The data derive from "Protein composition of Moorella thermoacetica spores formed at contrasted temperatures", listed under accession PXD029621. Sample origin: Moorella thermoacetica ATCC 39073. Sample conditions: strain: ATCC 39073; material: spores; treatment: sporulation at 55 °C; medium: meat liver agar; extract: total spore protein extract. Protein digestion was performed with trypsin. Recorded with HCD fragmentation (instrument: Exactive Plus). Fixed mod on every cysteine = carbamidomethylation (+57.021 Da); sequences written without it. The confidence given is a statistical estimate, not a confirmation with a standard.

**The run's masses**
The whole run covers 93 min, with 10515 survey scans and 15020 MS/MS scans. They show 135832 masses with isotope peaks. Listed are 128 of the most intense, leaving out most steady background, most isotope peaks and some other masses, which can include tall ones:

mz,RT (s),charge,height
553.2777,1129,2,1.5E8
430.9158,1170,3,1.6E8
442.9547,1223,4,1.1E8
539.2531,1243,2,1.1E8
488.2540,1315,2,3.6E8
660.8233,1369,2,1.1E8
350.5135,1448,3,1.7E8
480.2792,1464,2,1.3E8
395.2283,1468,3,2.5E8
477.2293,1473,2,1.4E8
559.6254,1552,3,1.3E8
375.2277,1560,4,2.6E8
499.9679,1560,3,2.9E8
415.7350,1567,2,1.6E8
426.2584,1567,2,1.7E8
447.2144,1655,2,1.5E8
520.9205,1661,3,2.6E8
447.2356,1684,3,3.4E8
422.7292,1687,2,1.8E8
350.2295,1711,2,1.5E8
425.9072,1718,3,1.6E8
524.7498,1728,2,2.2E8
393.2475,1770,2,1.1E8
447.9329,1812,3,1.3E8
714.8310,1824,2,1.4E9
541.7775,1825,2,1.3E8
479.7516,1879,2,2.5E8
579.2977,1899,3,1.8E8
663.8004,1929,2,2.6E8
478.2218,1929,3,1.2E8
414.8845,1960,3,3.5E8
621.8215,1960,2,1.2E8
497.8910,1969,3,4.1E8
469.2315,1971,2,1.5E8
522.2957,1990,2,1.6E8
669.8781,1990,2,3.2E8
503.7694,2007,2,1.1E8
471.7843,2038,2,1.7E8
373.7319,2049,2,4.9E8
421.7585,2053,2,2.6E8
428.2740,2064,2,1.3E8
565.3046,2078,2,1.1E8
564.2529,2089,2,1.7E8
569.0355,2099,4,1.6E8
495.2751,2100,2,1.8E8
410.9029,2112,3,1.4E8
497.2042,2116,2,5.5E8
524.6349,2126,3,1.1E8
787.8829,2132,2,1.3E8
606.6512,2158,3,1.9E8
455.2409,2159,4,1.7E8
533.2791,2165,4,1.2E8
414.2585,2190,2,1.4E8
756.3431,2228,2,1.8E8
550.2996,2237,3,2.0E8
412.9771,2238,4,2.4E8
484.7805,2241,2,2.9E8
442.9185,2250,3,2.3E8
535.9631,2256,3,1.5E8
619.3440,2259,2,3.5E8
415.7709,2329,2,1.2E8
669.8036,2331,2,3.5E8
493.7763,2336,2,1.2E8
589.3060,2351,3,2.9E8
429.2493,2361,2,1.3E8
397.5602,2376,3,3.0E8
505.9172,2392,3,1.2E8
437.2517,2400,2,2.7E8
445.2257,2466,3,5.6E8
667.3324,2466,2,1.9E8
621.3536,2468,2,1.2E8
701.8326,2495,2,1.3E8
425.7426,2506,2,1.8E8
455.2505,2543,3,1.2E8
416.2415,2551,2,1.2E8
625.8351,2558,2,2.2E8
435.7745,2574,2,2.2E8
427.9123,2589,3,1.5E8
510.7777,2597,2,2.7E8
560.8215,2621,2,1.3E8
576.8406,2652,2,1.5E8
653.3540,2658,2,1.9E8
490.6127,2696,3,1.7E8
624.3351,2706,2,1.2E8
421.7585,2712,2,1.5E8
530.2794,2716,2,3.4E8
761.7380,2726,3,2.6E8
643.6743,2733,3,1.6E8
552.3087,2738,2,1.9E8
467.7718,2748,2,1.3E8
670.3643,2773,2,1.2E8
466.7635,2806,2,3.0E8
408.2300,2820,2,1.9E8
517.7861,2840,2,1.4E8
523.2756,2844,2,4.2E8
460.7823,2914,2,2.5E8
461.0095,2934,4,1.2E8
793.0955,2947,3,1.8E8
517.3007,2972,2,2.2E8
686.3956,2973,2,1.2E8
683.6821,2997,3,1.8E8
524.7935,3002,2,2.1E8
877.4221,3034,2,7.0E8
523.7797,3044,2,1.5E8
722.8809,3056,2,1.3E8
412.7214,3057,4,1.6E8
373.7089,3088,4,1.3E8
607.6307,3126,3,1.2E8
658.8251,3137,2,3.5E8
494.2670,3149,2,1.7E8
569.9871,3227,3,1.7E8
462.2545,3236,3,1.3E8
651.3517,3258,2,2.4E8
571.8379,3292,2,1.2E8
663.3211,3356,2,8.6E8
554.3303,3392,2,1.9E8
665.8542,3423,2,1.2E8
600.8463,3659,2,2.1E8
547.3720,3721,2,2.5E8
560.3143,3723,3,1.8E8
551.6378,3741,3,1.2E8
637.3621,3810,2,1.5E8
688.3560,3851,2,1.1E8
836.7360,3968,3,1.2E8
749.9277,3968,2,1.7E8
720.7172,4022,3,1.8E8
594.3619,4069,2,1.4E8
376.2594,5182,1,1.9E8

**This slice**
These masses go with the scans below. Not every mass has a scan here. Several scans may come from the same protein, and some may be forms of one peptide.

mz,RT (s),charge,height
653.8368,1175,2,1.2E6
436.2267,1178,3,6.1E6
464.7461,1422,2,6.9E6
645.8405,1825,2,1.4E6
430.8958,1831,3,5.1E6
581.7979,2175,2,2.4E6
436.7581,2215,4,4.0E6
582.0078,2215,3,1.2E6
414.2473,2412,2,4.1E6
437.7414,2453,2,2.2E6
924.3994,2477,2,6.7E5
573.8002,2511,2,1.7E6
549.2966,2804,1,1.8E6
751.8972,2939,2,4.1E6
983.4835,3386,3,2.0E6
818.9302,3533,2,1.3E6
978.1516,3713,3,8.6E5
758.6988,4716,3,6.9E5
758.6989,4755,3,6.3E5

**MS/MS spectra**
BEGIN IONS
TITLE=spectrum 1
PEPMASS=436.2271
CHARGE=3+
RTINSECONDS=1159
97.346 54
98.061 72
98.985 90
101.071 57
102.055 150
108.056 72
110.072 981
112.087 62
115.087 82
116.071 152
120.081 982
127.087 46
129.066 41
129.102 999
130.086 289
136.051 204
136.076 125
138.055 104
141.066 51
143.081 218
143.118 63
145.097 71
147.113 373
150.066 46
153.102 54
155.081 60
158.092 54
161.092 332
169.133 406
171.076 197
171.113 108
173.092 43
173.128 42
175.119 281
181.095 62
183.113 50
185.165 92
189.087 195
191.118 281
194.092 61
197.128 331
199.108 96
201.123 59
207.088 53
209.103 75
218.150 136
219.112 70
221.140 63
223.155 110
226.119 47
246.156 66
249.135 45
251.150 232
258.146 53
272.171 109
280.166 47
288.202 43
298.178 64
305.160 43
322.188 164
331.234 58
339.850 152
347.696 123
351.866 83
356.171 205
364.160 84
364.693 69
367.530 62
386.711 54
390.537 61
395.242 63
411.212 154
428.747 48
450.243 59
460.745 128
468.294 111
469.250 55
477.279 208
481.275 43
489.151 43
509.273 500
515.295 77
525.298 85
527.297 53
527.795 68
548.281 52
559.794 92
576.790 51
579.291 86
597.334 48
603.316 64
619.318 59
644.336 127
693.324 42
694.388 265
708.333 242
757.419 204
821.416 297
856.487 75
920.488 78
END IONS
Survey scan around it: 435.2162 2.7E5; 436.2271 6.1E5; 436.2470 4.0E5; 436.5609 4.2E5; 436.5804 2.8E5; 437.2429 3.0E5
Proposed peptides: {"TSTPVIEEM[Oxidation]RK": 0.99}
Peak labels:
m/z 129.102: y1-H2O
m/z 509.273: y8 2+
m/z 147.113: y1
m/z 161.092: a2
m/z 821.416: y6
m/z 130.086: y1-NH3
m/z 708.333: y5
m/z 757.419: y6-CH4SO
m/z 171.076: b2-H2O
m/z 189.087: b2
m/z 411.212: y6 2+
m/z 339.850: y8 3+
m/z 102.055: Imm-E
m/z 460.745: y7 2+
m/z 644.336: y5-CH4SO
m/z 559.794: y9 2+
m/z 579.291: y4
m/z 920.488: y7
m/z 515.295: y4-CH4SO
m/z 856.487: y7-CH4SO
m/z 527.795: y9-CH4SO 2+
m/z 298.178: internal TPV
m/z 603.316: y10 2+
m/z 112.087: Imm-R-NH3
m/z 450.243: y3
m/z 428.747: y7-CH4SO 2+
m/z 280.166: internal TPV-H2O

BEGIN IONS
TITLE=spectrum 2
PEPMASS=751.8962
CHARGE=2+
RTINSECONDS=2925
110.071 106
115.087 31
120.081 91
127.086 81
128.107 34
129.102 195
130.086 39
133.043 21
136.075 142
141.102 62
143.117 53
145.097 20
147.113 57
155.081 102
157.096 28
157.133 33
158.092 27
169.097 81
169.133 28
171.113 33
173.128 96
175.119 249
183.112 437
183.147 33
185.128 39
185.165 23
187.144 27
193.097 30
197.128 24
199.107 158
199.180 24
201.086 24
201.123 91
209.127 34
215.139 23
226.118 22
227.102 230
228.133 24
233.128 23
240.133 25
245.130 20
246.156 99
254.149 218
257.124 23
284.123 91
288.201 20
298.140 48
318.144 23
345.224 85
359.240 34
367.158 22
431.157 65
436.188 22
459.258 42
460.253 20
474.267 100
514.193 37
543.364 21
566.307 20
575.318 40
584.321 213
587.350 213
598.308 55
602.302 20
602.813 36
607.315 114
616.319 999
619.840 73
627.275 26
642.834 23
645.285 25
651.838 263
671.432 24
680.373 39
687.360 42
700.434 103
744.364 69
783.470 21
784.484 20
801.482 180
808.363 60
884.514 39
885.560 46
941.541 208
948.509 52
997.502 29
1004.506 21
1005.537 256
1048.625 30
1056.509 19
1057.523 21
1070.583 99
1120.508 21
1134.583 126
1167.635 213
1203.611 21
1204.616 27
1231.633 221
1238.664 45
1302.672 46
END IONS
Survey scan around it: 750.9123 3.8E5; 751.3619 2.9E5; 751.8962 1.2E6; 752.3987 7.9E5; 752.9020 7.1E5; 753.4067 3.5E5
Proposed peptides: {"VTAPEGM[Oxidation]TILEVAR": 0.99}
Peak labels:
m/z 616.319: y11 2+
m/z 183.112: b2-H2O
m/z 651.838: y12 2+
m/z 1005.537: y9
m/z 175.119: y1
m/z 227.102: internal PE
m/z 1231.633: y11
m/z 254.149: b3-H2O
m/z 584.321: y11-CH4SO 2+
m/z 1167.635: y11-CH4SO
m/z 587.350: y5
m/z 941.541: y9-CH4SO
m/z 801.482: y7
m/z 199.107: internal PE-CO
m/z 1134.583: y10
m/z 607.315: y11-H2O 2+
m/z 700.434: y6
m/z 474.267: y4
m/z 246.156: y2
m/z 1070.583: y10-CH4SO
m/z 173.128: a2
m/z 201.123: b2
m/z 284.123: internal PEG
m/z 345.224: y3
m/z 169.097: internal AP
m/z 619.840: y12-CH4SO 2+
m/z 431.157: internal PEGM[Oxidation]
m/z 141.102: internal AP-CO
m/z 143.117: internal VA-CO
m/z 948.509: y8
m/z 298.140: internal APE
m/z 1302.672: y12
m/z 1238.664: y12-CH4SO
m/z 884.514: y8-CH4SO
m/z 171.113: internal VA
m/z 187.144: internal TI-CO
m/z 158.092: y1-NH3
m/z 197.128: internal TI-H2O
m/z 642.834: y12-H2O 2+
m/z 215.139: internal TI
m/z 783.470: y7-H2O

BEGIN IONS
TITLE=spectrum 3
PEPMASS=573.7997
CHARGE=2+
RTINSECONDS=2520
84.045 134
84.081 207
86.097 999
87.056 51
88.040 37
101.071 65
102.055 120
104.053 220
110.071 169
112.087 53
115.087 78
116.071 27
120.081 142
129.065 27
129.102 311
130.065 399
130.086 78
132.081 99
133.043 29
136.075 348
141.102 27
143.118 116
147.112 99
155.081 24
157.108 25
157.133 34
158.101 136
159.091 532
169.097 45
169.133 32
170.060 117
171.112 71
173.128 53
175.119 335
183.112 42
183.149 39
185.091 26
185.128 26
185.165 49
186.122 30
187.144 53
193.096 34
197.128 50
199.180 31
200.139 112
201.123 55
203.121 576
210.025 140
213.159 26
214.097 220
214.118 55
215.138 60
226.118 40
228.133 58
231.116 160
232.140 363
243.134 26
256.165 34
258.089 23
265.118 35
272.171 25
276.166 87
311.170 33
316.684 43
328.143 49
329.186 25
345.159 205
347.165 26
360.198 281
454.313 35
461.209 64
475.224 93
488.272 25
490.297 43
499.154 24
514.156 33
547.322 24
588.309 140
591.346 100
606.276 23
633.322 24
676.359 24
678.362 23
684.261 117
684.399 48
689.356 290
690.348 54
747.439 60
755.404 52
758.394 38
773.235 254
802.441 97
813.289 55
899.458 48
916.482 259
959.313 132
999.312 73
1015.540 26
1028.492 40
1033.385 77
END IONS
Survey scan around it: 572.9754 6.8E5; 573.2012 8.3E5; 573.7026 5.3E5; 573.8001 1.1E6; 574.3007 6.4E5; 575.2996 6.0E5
Proposed peptides: {"MVNLTIDGQR": 0.99}
Peak labels:
m/z 86.097: Imm-L/I
m/z 203.121: a2
m/z 175.119: y1
m/z 689.356: y6
m/z 360.198: y3
m/z 916.482: y8
m/z 104.053: Imm-M
m/z 345.159: b3
m/z 231.116: b2
m/z 588.309: y5
m/z 84.045: Imm-Q-NH3
m/z 802.441: y7
m/z 475.224: y4
m/z 101.071: Imm-Q
m/z 112.087: Imm-R-NH3
m/z 87.056: Imm-N
m/z 899.458: y8-NH3
m/z 88.040: Imm-D
m/z 157.108: y1-H2O
Another precursor seems to contribute: RALLEGDSEGVTTLTR [z=3] - y2 276.166, b4 454.313, y4 490.297, y5 591.346, y7 747.439, b7 755.404, b10 1028.492

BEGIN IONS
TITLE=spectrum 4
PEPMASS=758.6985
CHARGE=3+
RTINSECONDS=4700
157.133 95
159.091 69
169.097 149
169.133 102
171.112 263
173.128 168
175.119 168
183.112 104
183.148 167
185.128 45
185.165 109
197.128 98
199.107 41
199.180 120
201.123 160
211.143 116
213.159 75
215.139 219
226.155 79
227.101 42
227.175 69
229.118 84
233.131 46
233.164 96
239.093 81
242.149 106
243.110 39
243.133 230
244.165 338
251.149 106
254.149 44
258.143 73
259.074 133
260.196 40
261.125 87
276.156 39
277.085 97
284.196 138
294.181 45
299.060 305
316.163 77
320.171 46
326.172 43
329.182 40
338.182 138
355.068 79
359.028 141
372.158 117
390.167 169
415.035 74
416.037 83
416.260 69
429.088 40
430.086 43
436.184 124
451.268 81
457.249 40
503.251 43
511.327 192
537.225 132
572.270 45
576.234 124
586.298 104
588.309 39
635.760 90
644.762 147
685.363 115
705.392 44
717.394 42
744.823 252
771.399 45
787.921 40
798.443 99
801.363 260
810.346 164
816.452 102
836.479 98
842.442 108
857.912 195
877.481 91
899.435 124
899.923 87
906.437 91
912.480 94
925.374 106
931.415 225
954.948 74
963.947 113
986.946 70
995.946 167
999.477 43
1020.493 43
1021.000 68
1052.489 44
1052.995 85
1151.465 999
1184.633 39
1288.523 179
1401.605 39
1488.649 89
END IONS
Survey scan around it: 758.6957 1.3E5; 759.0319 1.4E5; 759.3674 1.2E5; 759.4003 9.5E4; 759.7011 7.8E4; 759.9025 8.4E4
Proposed peptides: {"GIIEM[Oxidation]LLSLHPEDCLTCEK": 0.99}
Peak labels:
m/z 1151.465: y9
m/z 171.112: b2
m/z 801.363: y13 2+
m/z 744.823: y12 2+
m/z 931.415: y15 2+
m/z 857.912: y14 2+
m/z 1288.523: y10
m/z 390.167: internal IEM[Oxidation]
m/z 995.946: y16 2+
m/z 810.346: y6
m/z 644.762: y10 2+
m/z 284.196: b3
m/z 338.182: internal SLH
m/z 537.225: y4
m/z 576.234: y9 2+
m/z 436.184: y3
m/z 372.158: internal IEM[Oxidation]-H2O
m/z 963.947: y16-CH4SO 2+
m/z 925.374: y7
m/z 635.760: y10-H2O 2+
m/z 1488.649: y12
m/z 1052.995: y17 2+ isotope
m/z 258.143: y2-H2O
m/z 986.946: y16-H2O 2+
m/z 1021.000: y17-CH4SO 2+ isotope
m/z 320.171: internal SLH-H2O
m/z 1052.489: y17 2+
m/z 503.251: internal IIEM[Oxidation]
m/z 1020.493: y17-CH4SO 2+
m/z 1401.605: y11
m/z 276.156: y2

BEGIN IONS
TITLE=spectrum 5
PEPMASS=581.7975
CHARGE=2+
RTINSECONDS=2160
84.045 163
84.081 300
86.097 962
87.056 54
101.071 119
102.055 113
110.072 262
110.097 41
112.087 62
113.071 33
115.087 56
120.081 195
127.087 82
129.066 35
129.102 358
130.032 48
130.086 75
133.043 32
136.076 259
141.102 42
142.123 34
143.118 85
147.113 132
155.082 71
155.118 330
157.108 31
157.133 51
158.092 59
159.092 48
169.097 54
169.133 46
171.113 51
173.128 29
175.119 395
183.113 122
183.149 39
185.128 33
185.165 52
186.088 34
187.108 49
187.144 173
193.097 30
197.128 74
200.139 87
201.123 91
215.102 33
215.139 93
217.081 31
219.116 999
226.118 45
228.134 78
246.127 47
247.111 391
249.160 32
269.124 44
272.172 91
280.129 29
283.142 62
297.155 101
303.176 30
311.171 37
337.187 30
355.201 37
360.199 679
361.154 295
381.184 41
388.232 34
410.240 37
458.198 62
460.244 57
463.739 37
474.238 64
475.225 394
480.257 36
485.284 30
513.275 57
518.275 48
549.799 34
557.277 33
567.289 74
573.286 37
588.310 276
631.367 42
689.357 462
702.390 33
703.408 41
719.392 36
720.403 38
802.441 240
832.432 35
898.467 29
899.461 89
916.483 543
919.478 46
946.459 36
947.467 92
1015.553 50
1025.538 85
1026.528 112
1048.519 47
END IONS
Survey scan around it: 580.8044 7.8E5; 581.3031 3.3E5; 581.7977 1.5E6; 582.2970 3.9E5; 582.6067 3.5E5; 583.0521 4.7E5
Against scan 3, this peptide measures about 16.00 Da heavier. Recurring here: that scan's y1, y3, y4, y5, y6, y7 and y8. Moved by the same mass: scan 3's b2 to 247.111, b3 to 361.154.
Proposed peptides: {"M[Oxidation]VNLTIDGQR": 0.99}
Peak labels:
m/z 219.116: a2
m/z 86.097: Imm-L/I
m/z 360.199: y3
m/z 916.483: y8
m/z 689.357: y6
m/z 175.119: y1
m/z 475.225: y4
m/z 247.111: b2
m/z 361.154: b3
m/z 588.310: y5
m/z 802.441: y7
m/z 187.144: internal LT-CO
m/z 84.045: Imm-Q-NH3
m/z 183.113: b2-CH4SO
m/z 101.071: Imm-Q
m/z 297.155: b3-CH4SO
m/z 215.139: internal LT
m/z 899.461: y8-NH3
m/z 200.139: internal NL-CO
m/z 228.134: internal NL
m/z 197.128: internal LT-H2O
m/z 474.238: b4
m/z 112.087: Imm-R-NH3
m/z 458.198: y4-NH3
m/z 158.092: y1-NH3
m/z 87.056: Imm-N
m/z 1015.553: y9
m/z 410.240: b4-CH4SO
m/z 573.286: precursor-NH3 2+
m/z 549.799: precursor-CH4SO 2+
m/z 186.088: internal GQ
m/z 557.277: b5-H2O
m/z 157.108: y1-H2O
m/z 303.176: y2
m/z 898.467: y8-H2O

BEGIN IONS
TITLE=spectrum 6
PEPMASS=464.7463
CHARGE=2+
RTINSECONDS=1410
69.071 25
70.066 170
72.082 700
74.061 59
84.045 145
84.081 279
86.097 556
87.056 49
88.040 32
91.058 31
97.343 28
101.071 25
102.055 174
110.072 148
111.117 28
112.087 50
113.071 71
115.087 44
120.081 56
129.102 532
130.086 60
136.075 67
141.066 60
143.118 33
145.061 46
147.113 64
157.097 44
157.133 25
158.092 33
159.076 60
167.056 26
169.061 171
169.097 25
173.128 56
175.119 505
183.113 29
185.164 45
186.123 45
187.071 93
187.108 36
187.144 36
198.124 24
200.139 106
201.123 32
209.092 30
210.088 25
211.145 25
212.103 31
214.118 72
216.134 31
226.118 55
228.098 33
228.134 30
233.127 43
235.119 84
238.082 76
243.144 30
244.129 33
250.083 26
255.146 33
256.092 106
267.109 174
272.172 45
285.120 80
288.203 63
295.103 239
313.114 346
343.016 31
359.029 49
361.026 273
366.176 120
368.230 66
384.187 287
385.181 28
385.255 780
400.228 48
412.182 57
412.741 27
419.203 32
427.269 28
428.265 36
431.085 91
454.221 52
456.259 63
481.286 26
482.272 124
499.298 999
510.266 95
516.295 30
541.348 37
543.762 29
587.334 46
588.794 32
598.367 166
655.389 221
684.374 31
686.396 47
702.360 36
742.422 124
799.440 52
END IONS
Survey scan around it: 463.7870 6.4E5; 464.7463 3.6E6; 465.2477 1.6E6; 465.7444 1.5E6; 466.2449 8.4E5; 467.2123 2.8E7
Proposed peptides: {"EGSGVNPLR": 0.99}
Peak labels:
m/z 499.298: y4
m/z 385.255: y3
m/z 72.082: Imm-V
m/z 86.097: Imm-L/I
m/z 129.102: internal GV-CO
m/z 175.119: y1
m/z 313.114: b4-H2O
m/z 655.389: y6
m/z 102.055: a1
m/z 169.061: b2-H2O
m/z 70.066: Imm-P
m/z 598.367: y5
m/z 84.045: Imm-E-H2O
m/z 742.422: y7
m/z 482.272: y4-NH3
m/z 256.092: b3-H2O
m/z 187.071: b2
m/z 214.118: internal VN
m/z 368.230: y3-NH3
m/z 288.203: y2
m/z 159.076: a2
m/z 412.182: b5-H2O
m/z 226.118: internal SGV-H2O
m/z 799.440: y8
m/z 112.087: Imm-R-NH3
m/z 87.056: Imm-N
m/z 400.228: y8 2+
m/z 145.061: internal GS
m/z 186.123: internal VN-CO
m/z 157.097: internal GV
m/z 244.129: internal SGV
m/z 158.092: y1-NH3
m/z 212.103: internal NP
m/z 481.286: y4-H2O
m/z 211.145: internal PL

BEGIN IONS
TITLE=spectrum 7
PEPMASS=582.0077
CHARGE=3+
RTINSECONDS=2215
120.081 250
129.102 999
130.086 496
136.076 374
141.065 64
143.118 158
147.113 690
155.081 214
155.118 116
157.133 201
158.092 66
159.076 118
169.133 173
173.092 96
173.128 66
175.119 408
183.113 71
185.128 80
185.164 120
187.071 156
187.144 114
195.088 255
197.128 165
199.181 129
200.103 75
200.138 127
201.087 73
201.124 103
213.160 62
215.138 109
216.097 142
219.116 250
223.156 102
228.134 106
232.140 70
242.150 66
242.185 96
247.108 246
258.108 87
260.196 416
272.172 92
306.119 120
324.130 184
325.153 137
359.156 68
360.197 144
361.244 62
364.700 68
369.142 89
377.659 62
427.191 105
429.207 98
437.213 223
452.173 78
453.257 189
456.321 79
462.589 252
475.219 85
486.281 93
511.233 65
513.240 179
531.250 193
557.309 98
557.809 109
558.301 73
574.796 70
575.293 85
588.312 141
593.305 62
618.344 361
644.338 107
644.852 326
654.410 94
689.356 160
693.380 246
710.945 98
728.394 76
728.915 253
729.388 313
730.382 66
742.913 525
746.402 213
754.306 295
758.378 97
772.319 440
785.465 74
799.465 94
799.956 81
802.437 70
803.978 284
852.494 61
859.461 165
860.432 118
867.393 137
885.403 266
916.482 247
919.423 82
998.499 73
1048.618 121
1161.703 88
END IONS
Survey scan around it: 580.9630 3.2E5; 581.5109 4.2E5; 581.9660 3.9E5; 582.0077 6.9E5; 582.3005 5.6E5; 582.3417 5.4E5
Proposed peptides: {"HGELPVKREELPVLK": 0.99}
Peak labels:
m/z 129.102: y1-H2O
m/z 147.113: y1
m/z 742.913: b13 2+
m/z 130.086: y1-NH3
m/z 260.196: y2
m/z 644.852: b11 2+
m/z 803.978: y14 2+
m/z 195.088: b2
m/z 693.380: b12 2+
m/z 437.213: b4
m/z 324.130: b3
m/z 588.312: b10 2+
m/z 306.119: b3-H2O
m/z 710.945: y12 2+
m/z 242.185: y2-H2O
m/z 654.410: y11 2+
m/z 456.321: y4

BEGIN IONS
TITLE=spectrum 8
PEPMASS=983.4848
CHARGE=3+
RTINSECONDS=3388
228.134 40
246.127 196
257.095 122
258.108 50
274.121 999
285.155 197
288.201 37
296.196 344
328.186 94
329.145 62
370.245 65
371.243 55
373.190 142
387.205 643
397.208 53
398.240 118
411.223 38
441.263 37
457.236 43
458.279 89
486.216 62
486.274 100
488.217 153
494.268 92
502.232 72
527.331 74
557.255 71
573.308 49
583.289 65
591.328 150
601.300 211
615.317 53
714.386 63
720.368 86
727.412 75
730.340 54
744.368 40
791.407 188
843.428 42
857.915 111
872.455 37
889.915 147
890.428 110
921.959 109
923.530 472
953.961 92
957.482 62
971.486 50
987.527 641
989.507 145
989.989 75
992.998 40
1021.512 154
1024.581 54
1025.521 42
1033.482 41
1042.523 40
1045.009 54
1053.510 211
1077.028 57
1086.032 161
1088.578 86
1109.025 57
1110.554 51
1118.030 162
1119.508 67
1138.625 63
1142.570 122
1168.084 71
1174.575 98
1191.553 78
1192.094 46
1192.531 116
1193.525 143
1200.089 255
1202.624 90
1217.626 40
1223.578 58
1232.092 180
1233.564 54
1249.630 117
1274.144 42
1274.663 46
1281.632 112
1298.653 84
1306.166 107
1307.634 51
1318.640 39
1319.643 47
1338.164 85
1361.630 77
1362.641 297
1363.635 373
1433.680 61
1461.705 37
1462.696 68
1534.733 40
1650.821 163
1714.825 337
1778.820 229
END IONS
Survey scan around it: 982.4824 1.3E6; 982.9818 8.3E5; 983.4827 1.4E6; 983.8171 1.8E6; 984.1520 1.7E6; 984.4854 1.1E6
Proposed peptides: {"LCLVDIEGAAKPM[Oxidation]TACNTPVAEGM[Oxidation]VIR": 0.99}
Peak labels:
m/z 274.121: b2
m/z 387.205: b3
m/z 987.527: y9
m/z 923.530: y9-CH4SO
m/z 1363.635: y12 isotope
m/z 1714.825: y16-CH4SO
m/z 1362.641: y12
m/z 1200.089: y23-CH4SO 2+
m/z 1778.820: y16
m/z 1053.510: y20 2+
m/z 601.300: b5
m/z 246.127: a2
m/z 791.407: y7
m/z 1232.092: y23 2+
m/z 1118.030: y21 2+
m/z 1086.032: y21-CH4SO 2+
m/z 1021.512: y20-CH4SO 2+
m/z 488.217: internal CLVD
m/z 591.328: y5
m/z 889.915: y16 2+
m/z 373.190: internal CLV
m/z 1142.570: y22-CH4SO 2+
m/z 857.915: y16-CH4SO 2+
m/z 921.959: y17-CH4SO 2+
m/z 1306.166: y25-CH4SO 2+
m/z 486.274: b4
m/z 1174.575: y22 2+
m/z 328.186: internal LVD
m/z 953.961: y17 2+
m/z 494.268: y9 2+
m/z 1202.624: y11
m/z 458.279: a4
m/z 1088.578: y10
m/z 720.368: y6
m/z 1338.164: y25 2+
m/z 1298.653: y12-CH4SO
m/z 727.412: y7-CH4SO
m/z 527.331: y5-CH4SO
m/z 370.245: y3-NH3
m/z 583.289: b5-H2O
m/z 714.386: b6
m/z 1138.625: y11-CH4SO
m/z 329.145: internal EGAA
m/z 1433.680: y13
m/z 1223.578: y23-NH3 2+
m/z 1109.025: y21-H2O 2+
m/z 1024.581: y10-CH4SO
m/z 397.208: internal PVAE
m/z 971.486: b9
m/z 258.108: internal EGA
m/z 573.308: a5
m/z 843.428: b7
m/z 1042.523: b10
m/z 1534.733: y14
m/z 288.201: y2

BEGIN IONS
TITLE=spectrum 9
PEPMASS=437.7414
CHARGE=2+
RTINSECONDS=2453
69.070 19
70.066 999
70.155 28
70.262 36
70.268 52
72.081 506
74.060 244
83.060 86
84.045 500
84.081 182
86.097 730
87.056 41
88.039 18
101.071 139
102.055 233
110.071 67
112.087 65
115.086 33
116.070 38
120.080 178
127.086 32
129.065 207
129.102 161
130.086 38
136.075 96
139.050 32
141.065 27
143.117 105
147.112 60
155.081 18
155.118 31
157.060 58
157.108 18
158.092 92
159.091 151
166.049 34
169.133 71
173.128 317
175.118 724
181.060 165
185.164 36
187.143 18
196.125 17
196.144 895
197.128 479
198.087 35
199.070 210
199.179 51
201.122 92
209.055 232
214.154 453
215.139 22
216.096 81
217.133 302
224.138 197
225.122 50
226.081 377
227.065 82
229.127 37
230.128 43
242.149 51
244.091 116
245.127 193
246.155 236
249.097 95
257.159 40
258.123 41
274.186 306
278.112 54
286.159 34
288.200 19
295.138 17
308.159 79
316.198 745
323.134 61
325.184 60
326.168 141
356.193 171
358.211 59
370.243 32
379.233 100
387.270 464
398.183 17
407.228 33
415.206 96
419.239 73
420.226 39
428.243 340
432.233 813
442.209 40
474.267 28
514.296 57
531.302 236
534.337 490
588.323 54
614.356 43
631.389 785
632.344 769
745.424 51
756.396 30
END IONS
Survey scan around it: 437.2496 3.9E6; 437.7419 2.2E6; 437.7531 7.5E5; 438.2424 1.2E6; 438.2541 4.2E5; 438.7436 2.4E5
Proposed peptides: {"ENPFIVR": 0.99}
Peak labels:
m/z 70.066: Imm-P
m/z 631.389: y5
m/z 316.198: y5 2+
m/z 86.097: Imm-L/I
m/z 175.118: y1
m/z 72.081: Imm-V
m/z 84.045: Imm-E-H2O
m/z 534.337: y4
m/z 387.270: y3
m/z 226.081: b2-H2O
m/z 274.186: y2
m/z 217.133: internal PF-CO
m/z 102.055: a1
m/z 245.127: internal PF
m/z 120.080: Imm-F
m/z 244.091: b2
m/z 158.092: y1-NH3
m/z 227.065: b2-NH3
m/z 216.096: a2
m/z 112.087: Imm-R-NH3
m/z 323.134: b3-H2O
m/z 358.211: internal PFI
m/z 87.056: Imm-N
m/z 257.159: y2-NH3
m/z 370.243: y3-NH3
m/z 157.108: y1-H2O

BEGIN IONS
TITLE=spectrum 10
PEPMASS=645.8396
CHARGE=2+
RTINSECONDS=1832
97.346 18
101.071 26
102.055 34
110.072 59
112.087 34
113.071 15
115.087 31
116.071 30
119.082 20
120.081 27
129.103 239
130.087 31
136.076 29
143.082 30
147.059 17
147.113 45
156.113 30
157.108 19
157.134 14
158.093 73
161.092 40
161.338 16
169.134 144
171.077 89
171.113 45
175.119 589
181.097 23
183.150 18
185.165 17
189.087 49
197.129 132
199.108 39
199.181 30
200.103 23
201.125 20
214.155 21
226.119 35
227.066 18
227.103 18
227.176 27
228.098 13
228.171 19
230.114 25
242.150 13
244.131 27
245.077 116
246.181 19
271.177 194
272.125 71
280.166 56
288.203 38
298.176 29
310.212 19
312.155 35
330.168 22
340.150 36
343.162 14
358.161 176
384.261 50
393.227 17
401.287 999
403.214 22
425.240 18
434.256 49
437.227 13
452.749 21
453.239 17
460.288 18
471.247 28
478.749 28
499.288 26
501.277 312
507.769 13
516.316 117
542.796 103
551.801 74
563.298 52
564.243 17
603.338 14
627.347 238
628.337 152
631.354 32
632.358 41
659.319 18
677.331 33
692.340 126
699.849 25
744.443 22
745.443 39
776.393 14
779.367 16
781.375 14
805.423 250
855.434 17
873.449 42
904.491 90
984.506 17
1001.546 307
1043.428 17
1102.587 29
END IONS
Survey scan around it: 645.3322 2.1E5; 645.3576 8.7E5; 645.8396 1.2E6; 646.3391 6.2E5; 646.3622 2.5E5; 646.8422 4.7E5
Compared with scan 1, this peptide measures about 15.99 Da lighter. The peaks in common include that scan's b2 and y1. Moved by the same mass, divided by the ion's charge: that scan's y3 to 434.256, y4 to 563.298, y5 to 692.340, y6 to 805.423, y6 2+ to 403.214.
Proposed peptides: {"TSTPVIEEMRK": 0.99}
Peak labels:
m/z 501.277: y8 2+
m/z 1001.546: y8
m/z 805.423: y6
m/z 129.103: y1-H2O
m/z 692.340: y5
m/z 542.796: y9-H2O 2+
m/z 904.491: y7
m/z 171.077: b2-H2O
m/z 551.801: y9 2+
m/z 272.125: b3-H2O
m/z 280.166: internal TPV-H2O
m/z 563.298: y4
m/z 434.256: y3
m/z 189.087: b2
m/z 147.113: y1
m/z 161.092: a2
m/z 112.087: Imm-R-NH3
m/z 102.055: Imm-E
m/z 130.087: y1-NH3
m/z 298.176: internal TPV
m/z 1102.587: y9
m/z 471.247: internal VIEE
m/z 403.214: y6 2+
m/z 452.749: y7 2+
m/z 310.212: internal PVI

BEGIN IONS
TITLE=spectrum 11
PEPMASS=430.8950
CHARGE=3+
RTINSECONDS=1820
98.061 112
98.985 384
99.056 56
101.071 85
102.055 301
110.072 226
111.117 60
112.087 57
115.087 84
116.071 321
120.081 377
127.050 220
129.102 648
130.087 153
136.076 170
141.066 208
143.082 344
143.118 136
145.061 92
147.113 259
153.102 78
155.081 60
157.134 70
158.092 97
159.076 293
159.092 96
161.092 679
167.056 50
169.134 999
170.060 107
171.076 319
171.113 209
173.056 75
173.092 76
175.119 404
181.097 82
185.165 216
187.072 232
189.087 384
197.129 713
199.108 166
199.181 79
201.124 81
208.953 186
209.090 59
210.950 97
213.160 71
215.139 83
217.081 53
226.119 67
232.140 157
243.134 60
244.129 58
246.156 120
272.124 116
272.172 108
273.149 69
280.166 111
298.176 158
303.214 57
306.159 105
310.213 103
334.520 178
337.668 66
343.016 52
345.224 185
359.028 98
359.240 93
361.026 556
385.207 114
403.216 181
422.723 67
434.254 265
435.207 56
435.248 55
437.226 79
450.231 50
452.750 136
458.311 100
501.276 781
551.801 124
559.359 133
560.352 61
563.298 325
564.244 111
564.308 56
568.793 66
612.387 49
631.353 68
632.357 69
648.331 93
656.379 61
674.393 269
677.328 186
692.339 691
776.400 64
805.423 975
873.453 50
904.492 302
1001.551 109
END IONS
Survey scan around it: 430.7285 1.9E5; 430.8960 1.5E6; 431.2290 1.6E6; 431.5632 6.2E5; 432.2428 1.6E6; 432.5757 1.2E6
The same neutral mass as scan 10, in a different charge state and at about the same time. Recurring here: that scan's y5, y6, y6 2+, y7, y7 2+, y8, y8 2+ and y9 2+.
Proposed peptides: {"TSTPVIEEMRK": 0.99}
Peak labels:
m/z 805.423: y6
m/z 501.276: y8 2+
m/z 692.339: y5
m/z 161.092: a2
m/z 129.102: y1-H2O
m/z 189.087: b2
m/z 563.298: y4
m/z 171.076: b2-H2O
m/z 904.492: y7
m/z 102.055: Imm-E
m/z 434.254: y3
m/z 147.113: y1
m/z 403.216: y6 2+
m/z 334.520: y8 3+
m/z 298.176: internal TPV
m/z 130.087: y1-NH3
m/z 452.750: y7 2+
m/z 551.801: y9 2+
m/z 272.124: b3-H2O
m/z 385.207: internal STPV
m/z 280.166: internal TPV-H2O
m/z 1001.551: y8
m/z 310.213: internal PVI
m/z 273.149: y4-H2O 2+
m/z 337.668: y5-H2O 2+
m/z 112.087: Imm-R-NH3
m/z 303.214: y2

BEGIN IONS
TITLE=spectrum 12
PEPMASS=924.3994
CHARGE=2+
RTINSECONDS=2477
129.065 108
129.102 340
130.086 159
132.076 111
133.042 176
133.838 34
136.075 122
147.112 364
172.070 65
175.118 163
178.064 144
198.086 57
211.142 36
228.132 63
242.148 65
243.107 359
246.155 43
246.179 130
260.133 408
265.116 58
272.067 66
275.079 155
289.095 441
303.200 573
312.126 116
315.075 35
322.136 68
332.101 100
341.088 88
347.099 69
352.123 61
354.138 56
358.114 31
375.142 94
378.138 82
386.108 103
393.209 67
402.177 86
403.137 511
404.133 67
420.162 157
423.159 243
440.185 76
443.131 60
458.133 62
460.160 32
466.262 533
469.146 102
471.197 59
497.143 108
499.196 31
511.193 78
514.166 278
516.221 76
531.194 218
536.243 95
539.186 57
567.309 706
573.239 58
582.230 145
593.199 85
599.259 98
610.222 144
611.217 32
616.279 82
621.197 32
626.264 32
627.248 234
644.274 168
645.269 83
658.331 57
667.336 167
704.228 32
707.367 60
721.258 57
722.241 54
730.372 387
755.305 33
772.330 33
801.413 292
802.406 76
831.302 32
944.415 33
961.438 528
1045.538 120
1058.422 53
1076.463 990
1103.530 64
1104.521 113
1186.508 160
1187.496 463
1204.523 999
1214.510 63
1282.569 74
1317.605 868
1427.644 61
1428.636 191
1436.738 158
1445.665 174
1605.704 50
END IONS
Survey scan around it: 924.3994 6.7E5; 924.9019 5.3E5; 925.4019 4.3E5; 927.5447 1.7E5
Proposed peptides: {"AGNCQLQDCAYTYGVK": 0.90}
Peak labels:
m/z 1204.523: y10
m/z 1076.463: y9
m/z 1317.605: y11
m/z 567.309: y5
m/z 303.200: y3
m/z 466.262: y4
m/z 961.438: y8
m/z 403.137: b4
m/z 1187.496: y10-NH3
m/z 289.095: internal CQ
m/z 730.372: y6
m/z 147.112: y1
m/z 243.107: b3
m/z 129.102: y1-H2O
m/z 801.413: y7
m/z 514.166: b5-NH3
m/z 627.248: b6-NH3
m/z 531.194: b5
m/z 1428.636: y12-NH3
m/z 133.042: Imm-C(cam)
m/z 1445.665: y12
m/z 644.274: b6
m/z 1186.508: y10-H2O
m/z 130.086: y1-NH3
m/z 275.079: internal NC
m/z 246.179: y2
m/z 136.075: Imm-Y
m/z 129.065: b2
m/z 386.108: b4-NH3
m/z 332.101: internal GNC
m/z 375.142: a4
m/z 402.177: internal CQL
m/z 616.279: a6
m/z 516.221: internal NCQL
m/z 347.099: internal DCA
m/z 322.136: internal TYG
m/z 172.070: internal GN
m/z 242.148: internal QL
m/z 1427.644: y12-H2O
m/z 265.116: internal YT
m/z 1605.704: y13
m/z 772.330: b7
m/z 944.415: y8-NH3
m/z 755.305: b7-NH3
m/z 626.264: b6-H2O
m/z 460.160: internal GNCQ

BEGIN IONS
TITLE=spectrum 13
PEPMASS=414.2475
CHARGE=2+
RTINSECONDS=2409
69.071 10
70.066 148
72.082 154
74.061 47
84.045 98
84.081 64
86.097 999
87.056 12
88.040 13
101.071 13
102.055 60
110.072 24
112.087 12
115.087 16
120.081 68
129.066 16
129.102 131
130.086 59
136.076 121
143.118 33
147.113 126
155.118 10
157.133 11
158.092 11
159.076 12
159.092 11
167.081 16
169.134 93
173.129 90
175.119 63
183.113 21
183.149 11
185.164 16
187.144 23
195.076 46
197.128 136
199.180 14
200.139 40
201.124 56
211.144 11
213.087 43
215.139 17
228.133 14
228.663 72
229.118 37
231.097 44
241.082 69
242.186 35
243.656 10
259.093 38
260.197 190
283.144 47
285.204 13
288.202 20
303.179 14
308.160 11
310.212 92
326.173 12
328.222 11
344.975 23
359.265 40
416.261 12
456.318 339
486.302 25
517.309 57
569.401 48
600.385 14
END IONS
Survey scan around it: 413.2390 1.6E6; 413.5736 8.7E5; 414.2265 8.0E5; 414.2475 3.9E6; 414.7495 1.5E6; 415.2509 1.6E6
Against scan 7, this peptide measures about 916.52 Da lighter. Recurring here: scan 7's y1, y2 and y4.
Proposed peptides: {"EELPVLK": 0.99}
Peak labels:
m/z 86.097: Imm-L/I
m/z 456.318: y4
m/z 260.197: y2
m/z 72.082: Imm-V
m/z 70.066: Imm-P
m/z 197.128: internal PV
m/z 129.102: y1-H2O
m/z 147.113: y1
m/z 84.045: Imm-E-H2O
m/z 169.134: internal PV-CO
m/z 310.212: internal LPV
m/z 228.663: y4 2+
m/z 241.082: b2-H2O
m/z 84.081: Imm-K-NH3
m/z 102.055: a1
m/z 130.086: y1-NH3
m/z 569.401: y5
m/z 231.097: a2
m/z 359.265: y3
m/z 259.093: b2
m/z 242.186: y2-H2O
m/z 285.204: y5 2+
m/z 211.144: internal LP
m/z 183.149: internal LP-CO

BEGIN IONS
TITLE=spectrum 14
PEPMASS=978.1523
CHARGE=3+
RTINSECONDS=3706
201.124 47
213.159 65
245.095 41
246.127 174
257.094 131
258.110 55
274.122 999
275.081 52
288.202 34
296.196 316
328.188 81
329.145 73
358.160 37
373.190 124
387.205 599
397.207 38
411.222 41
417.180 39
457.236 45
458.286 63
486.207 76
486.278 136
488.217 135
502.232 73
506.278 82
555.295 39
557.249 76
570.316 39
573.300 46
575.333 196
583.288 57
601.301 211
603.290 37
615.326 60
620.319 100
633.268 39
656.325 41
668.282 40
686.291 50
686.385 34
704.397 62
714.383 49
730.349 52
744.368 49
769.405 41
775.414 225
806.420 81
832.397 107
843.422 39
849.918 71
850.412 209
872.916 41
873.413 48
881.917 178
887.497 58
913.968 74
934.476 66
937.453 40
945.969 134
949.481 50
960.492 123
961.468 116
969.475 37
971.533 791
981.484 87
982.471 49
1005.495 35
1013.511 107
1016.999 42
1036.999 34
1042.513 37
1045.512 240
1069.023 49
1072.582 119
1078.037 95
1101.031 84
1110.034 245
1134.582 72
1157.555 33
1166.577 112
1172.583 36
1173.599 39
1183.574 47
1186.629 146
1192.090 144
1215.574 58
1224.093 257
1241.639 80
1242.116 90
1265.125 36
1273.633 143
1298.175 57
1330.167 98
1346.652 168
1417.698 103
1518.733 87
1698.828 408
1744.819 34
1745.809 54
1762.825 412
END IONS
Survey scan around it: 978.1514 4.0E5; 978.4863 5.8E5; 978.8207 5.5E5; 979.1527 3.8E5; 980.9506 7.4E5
Relative to scan 8, the neutral mass is about 16.00 Da lighter. Recurring here: that scan's b2, b3, b4, b5, b6, b7, b10 and y2. Moved by the same mass: scan 8's y5 to 575.333, y7 to 775.414, y9 to 971.533, y10 to 1072.582, y11 to 1186.629.
Proposed peptides: {"LCLVDIEGAAKPM[Oxidation]TACNTPVAEGMVIR": 0.99}
Peak labels:
m/z 274.122: b2
m/z 971.533: y9
m/z 387.205: b3
m/z 1762.825: y16
m/z 1698.828: y16-CH4SO
m/z 1224.093: y23 2+
m/z 1110.034: y21 2+
m/z 1045.512: y20 2+
m/z 775.414: y7
m/z 601.301: b5
m/z 575.333: y5
m/z 881.917: y16 2+
m/z 246.127: a2
m/z 1346.652: y12
m/z 1186.629: y11
m/z 1192.090: y23-CH4SO 2+
m/z 1273.633: y24 2+
m/z 486.278: b4
m/z 488.217: internal CLVD
m/z 945.969: y17 2+
m/z 373.190: internal CLV
m/z 1072.582: y10
m/z 1166.577: y22 2+
m/z 1013.511: y20-CH4SO 2+
m/z 1417.698: y13
m/z 1330.167: y25 2+
m/z 1078.037: y21-CH4SO 2+
m/z 1518.733: y14
m/z 981.484: y18 2+
m/z 1101.031: y21-H2O 2+
m/z 328.188: internal LVD
m/z 913.968: y17-CH4SO 2+
m/z 329.145: internal EGAA
m/z 1134.582: y22-CH4SO 2+
m/z 849.918: y16-CH4SO 2+
m/z 213.159: internal LV
m/z 1215.574: y23-NH3 2+
m/z 583.288: b5-H2O
m/z 258.110: internal EGA
m/z 1745.809: y16-NH3
m/z 275.081: internal CN
m/z 949.481: y18-CH4SO 2+
m/z 714.383: b6
m/z 873.413: y16-NH3 2+
m/z 1016.999: y19 2+
m/z 872.916: y16-H2O 2+
m/z 245.095: internal PM[Oxidation]
m/z 937.453: y17-NH3 2+
m/z 843.422: b7
m/z 417.180: internal PM[Oxidation]TA
m/z 397.207: internal PVAE
m/z 358.160: internal DIE
m/z 1042.513: b10
m/z 1036.999: y20-NH3 2+
m/z 1744.819: y16-H2O
m/z 288.202: y2

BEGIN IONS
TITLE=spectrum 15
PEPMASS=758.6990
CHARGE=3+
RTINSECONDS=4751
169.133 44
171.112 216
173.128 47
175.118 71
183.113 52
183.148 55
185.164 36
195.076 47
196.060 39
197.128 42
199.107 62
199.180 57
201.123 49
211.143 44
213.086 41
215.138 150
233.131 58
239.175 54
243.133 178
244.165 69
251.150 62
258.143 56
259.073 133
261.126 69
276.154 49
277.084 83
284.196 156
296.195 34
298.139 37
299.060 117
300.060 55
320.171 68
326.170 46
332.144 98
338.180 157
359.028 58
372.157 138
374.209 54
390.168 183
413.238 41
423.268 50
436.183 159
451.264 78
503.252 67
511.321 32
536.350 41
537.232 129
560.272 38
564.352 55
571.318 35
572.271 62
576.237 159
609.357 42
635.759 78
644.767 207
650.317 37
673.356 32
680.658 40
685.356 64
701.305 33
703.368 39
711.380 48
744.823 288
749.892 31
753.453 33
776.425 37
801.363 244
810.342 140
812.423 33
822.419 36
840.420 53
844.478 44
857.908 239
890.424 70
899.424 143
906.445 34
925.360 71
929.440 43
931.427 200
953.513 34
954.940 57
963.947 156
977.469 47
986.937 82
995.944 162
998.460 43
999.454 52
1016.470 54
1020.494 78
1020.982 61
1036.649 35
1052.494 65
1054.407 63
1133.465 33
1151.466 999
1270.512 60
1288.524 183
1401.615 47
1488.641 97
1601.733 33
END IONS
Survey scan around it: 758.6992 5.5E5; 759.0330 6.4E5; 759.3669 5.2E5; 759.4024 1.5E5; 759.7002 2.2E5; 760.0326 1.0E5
The same precursor as scan 4. Shared peaks include scan 4's y11, y12, y12 2+, y13 2+, y14 2+, y15 2+, y16 2+ and y17 2+.
Proposed peptides: {"GIIEM[Oxidation]LLSLHPEDCLTCEK": 0.99}
Peak labels:
m/z 1151.466: y9
m/z 744.823: y12 2+
m/z 801.363: y13 2+
m/z 857.908: y14 2+
m/z 171.112: b2
m/z 644.767: y10 2+
m/z 931.427: y15 2+
m/z 1288.524: y10
m/z 390.168: internal IEM[Oxidation]
m/z 243.133: internal IE
m/z 995.944: y16 2+
m/z 576.237: y9 2+
m/z 436.183: y3
m/z 338.180: internal SLH
m/z 284.196: b3
m/z 963.947: y16-CH4SO 2+
m/z 215.138: internal LT
m/z 899.424: y15-CH4SO 2+
m/z 810.342: y6
m/z 372.157: internal IEM[Oxidation]-H2O
m/z 259.073: internal EM[Oxidation]-H2O
m/z 537.232: y4
m/z 1488.641: y12
m/z 277.084: internal EM[Oxidation]
m/z 986.937: y16-H2O 2+
m/z 635.759: y10-H2O 2+
m/z 451.264: internal LSLH
m/z 1020.494: y17-CH4SO 2+
m/z 261.126: internal M[Oxidation]L
m/z 320.171: internal SLH-H2O
m/z 503.252: internal IIEM[Oxidation]
m/z 1052.494: y17 2+
m/z 1054.407: y8
m/z 251.150: internal LH
m/z 1270.512: y10-H2O
m/z 233.131: internal M[Oxidation]L-CO
m/z 258.143: y2-H2O
m/z 374.209: internal M[Oxidation]LL
m/z 183.113: internal LS-H2O
m/z 276.154: y2
m/z 201.123: internal LS
m/z 1401.615: y11
m/z 173.128: internal LS-CO
m/z 197.128: internal LT-H2O
m/z 609.357: b6-CH4SO
m/z 413.238: b4
m/z 560.272: b5
m/z 650.317: y5
m/z 701.305: y11 2+
m/z 1133.465: y9-H2O
m/z 1601.733: y13
m/z 673.356: b6

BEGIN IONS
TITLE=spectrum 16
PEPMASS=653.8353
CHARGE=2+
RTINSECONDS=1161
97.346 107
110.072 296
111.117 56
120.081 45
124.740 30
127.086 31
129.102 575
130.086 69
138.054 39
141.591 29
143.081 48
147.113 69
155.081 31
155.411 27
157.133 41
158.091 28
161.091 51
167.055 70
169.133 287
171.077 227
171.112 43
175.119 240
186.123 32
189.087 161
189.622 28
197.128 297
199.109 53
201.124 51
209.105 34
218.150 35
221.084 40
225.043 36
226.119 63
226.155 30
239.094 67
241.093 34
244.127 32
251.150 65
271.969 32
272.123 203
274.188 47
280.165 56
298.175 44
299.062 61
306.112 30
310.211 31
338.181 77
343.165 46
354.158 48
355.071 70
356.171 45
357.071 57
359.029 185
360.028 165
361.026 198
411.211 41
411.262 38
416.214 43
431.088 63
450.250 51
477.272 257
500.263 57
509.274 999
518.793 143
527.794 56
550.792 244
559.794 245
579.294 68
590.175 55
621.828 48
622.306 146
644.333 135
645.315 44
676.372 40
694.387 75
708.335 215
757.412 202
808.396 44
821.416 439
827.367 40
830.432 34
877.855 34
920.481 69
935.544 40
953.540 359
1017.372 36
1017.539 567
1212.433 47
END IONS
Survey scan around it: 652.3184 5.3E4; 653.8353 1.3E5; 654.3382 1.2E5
The same neutral mass as scan 1, at another charge and at about the same time. Recurring here: scan 1's y3, y4, y5, y6, y6 2+, y7, y8 2+ and y9 2+.
Proposed peptides: {"TSTPVIEEM[Oxidation]RK": 0.99}
Peak labels:
m/z 509.274: y8 2+
m/z 129.102: y1-H2O
m/z 1017.539: y8
m/z 821.416: y6
m/z 953.540: y8-CH4SO
m/z 477.272: y8-CH4SO 2+
m/z 559.794: y9 2+
m/z 550.792: y9-H2O 2+
m/z 171.077: b2-H2O
m/z 708.335: y5
m/z 272.123: b3-H2O
m/z 189.087: b2
m/z 644.333: y5-CH4SO
m/z 147.113: y1
m/z 130.086: y1-NH3
m/z 920.481: y7
m/z 579.294: y4
m/z 500.263: y8-H2O 2+
m/z 280.165: internal TPV-H2O
m/z 527.794: y9-CH4SO 2+
m/z 161.091: a2
m/z 450.250: y3
m/z 645.315: precursor-NH3 2+
m/z 298.175: internal TPV
m/z 411.211: y6 2+
m/z 411.262: internal TPVI
m/z 310.211: internal PVI

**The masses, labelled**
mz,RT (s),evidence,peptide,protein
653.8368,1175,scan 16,TSTPVIEEM[Oxidation]RK,fdhA
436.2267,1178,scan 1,TSTPVIEEM[Oxidation]RK,fdhA
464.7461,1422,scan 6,EGSGVNPLR,a variant or close relative of fdhA
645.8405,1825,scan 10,TSTPVIEEMRK,fdhA
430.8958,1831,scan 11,TSTPVIEEMRK,fdhA
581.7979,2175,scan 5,M[Oxidation]VNLTIDGQR,fdhA
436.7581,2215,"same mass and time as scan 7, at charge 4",HGELPVKREELPVLK,fdhA
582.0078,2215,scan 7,HGELPVKREELPVLK,fdhA
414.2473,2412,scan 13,EELPVLK,fdhA
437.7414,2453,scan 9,ENPFIVR,fdhA
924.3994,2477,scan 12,AGNCQLQDCAYTYGVK,fdhA
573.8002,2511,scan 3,MVNLTIDGQR,fdhA
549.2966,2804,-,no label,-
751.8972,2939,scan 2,VTAPEGM[Oxidation]TILEVAR,fdhA
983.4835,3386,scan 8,LCLVDIEGAAKPM[Oxidation]TACNTPVAEGM[Oxidation]VIR,fdhA
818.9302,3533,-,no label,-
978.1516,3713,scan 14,LCLVDIEGAAKPM[Oxidation]TACNTPVAEGMVIR,fdhA
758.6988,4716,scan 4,GIIEM[Oxidation]LLSLHPEDCLTCEK,fdhA
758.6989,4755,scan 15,GIIEM[Oxidation]LLSLHPEDCLTCEK,fdhA

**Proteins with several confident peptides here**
- Scans 1, 2, 3, 4, 5, 6, 7, 8, 9, 10, 11, 12, 13, 14, 15 and 16: 10 peptides of NADP(+)-dependent formate dehydrogenase subunit alpha (fdhA, P77908) or of its close relatives.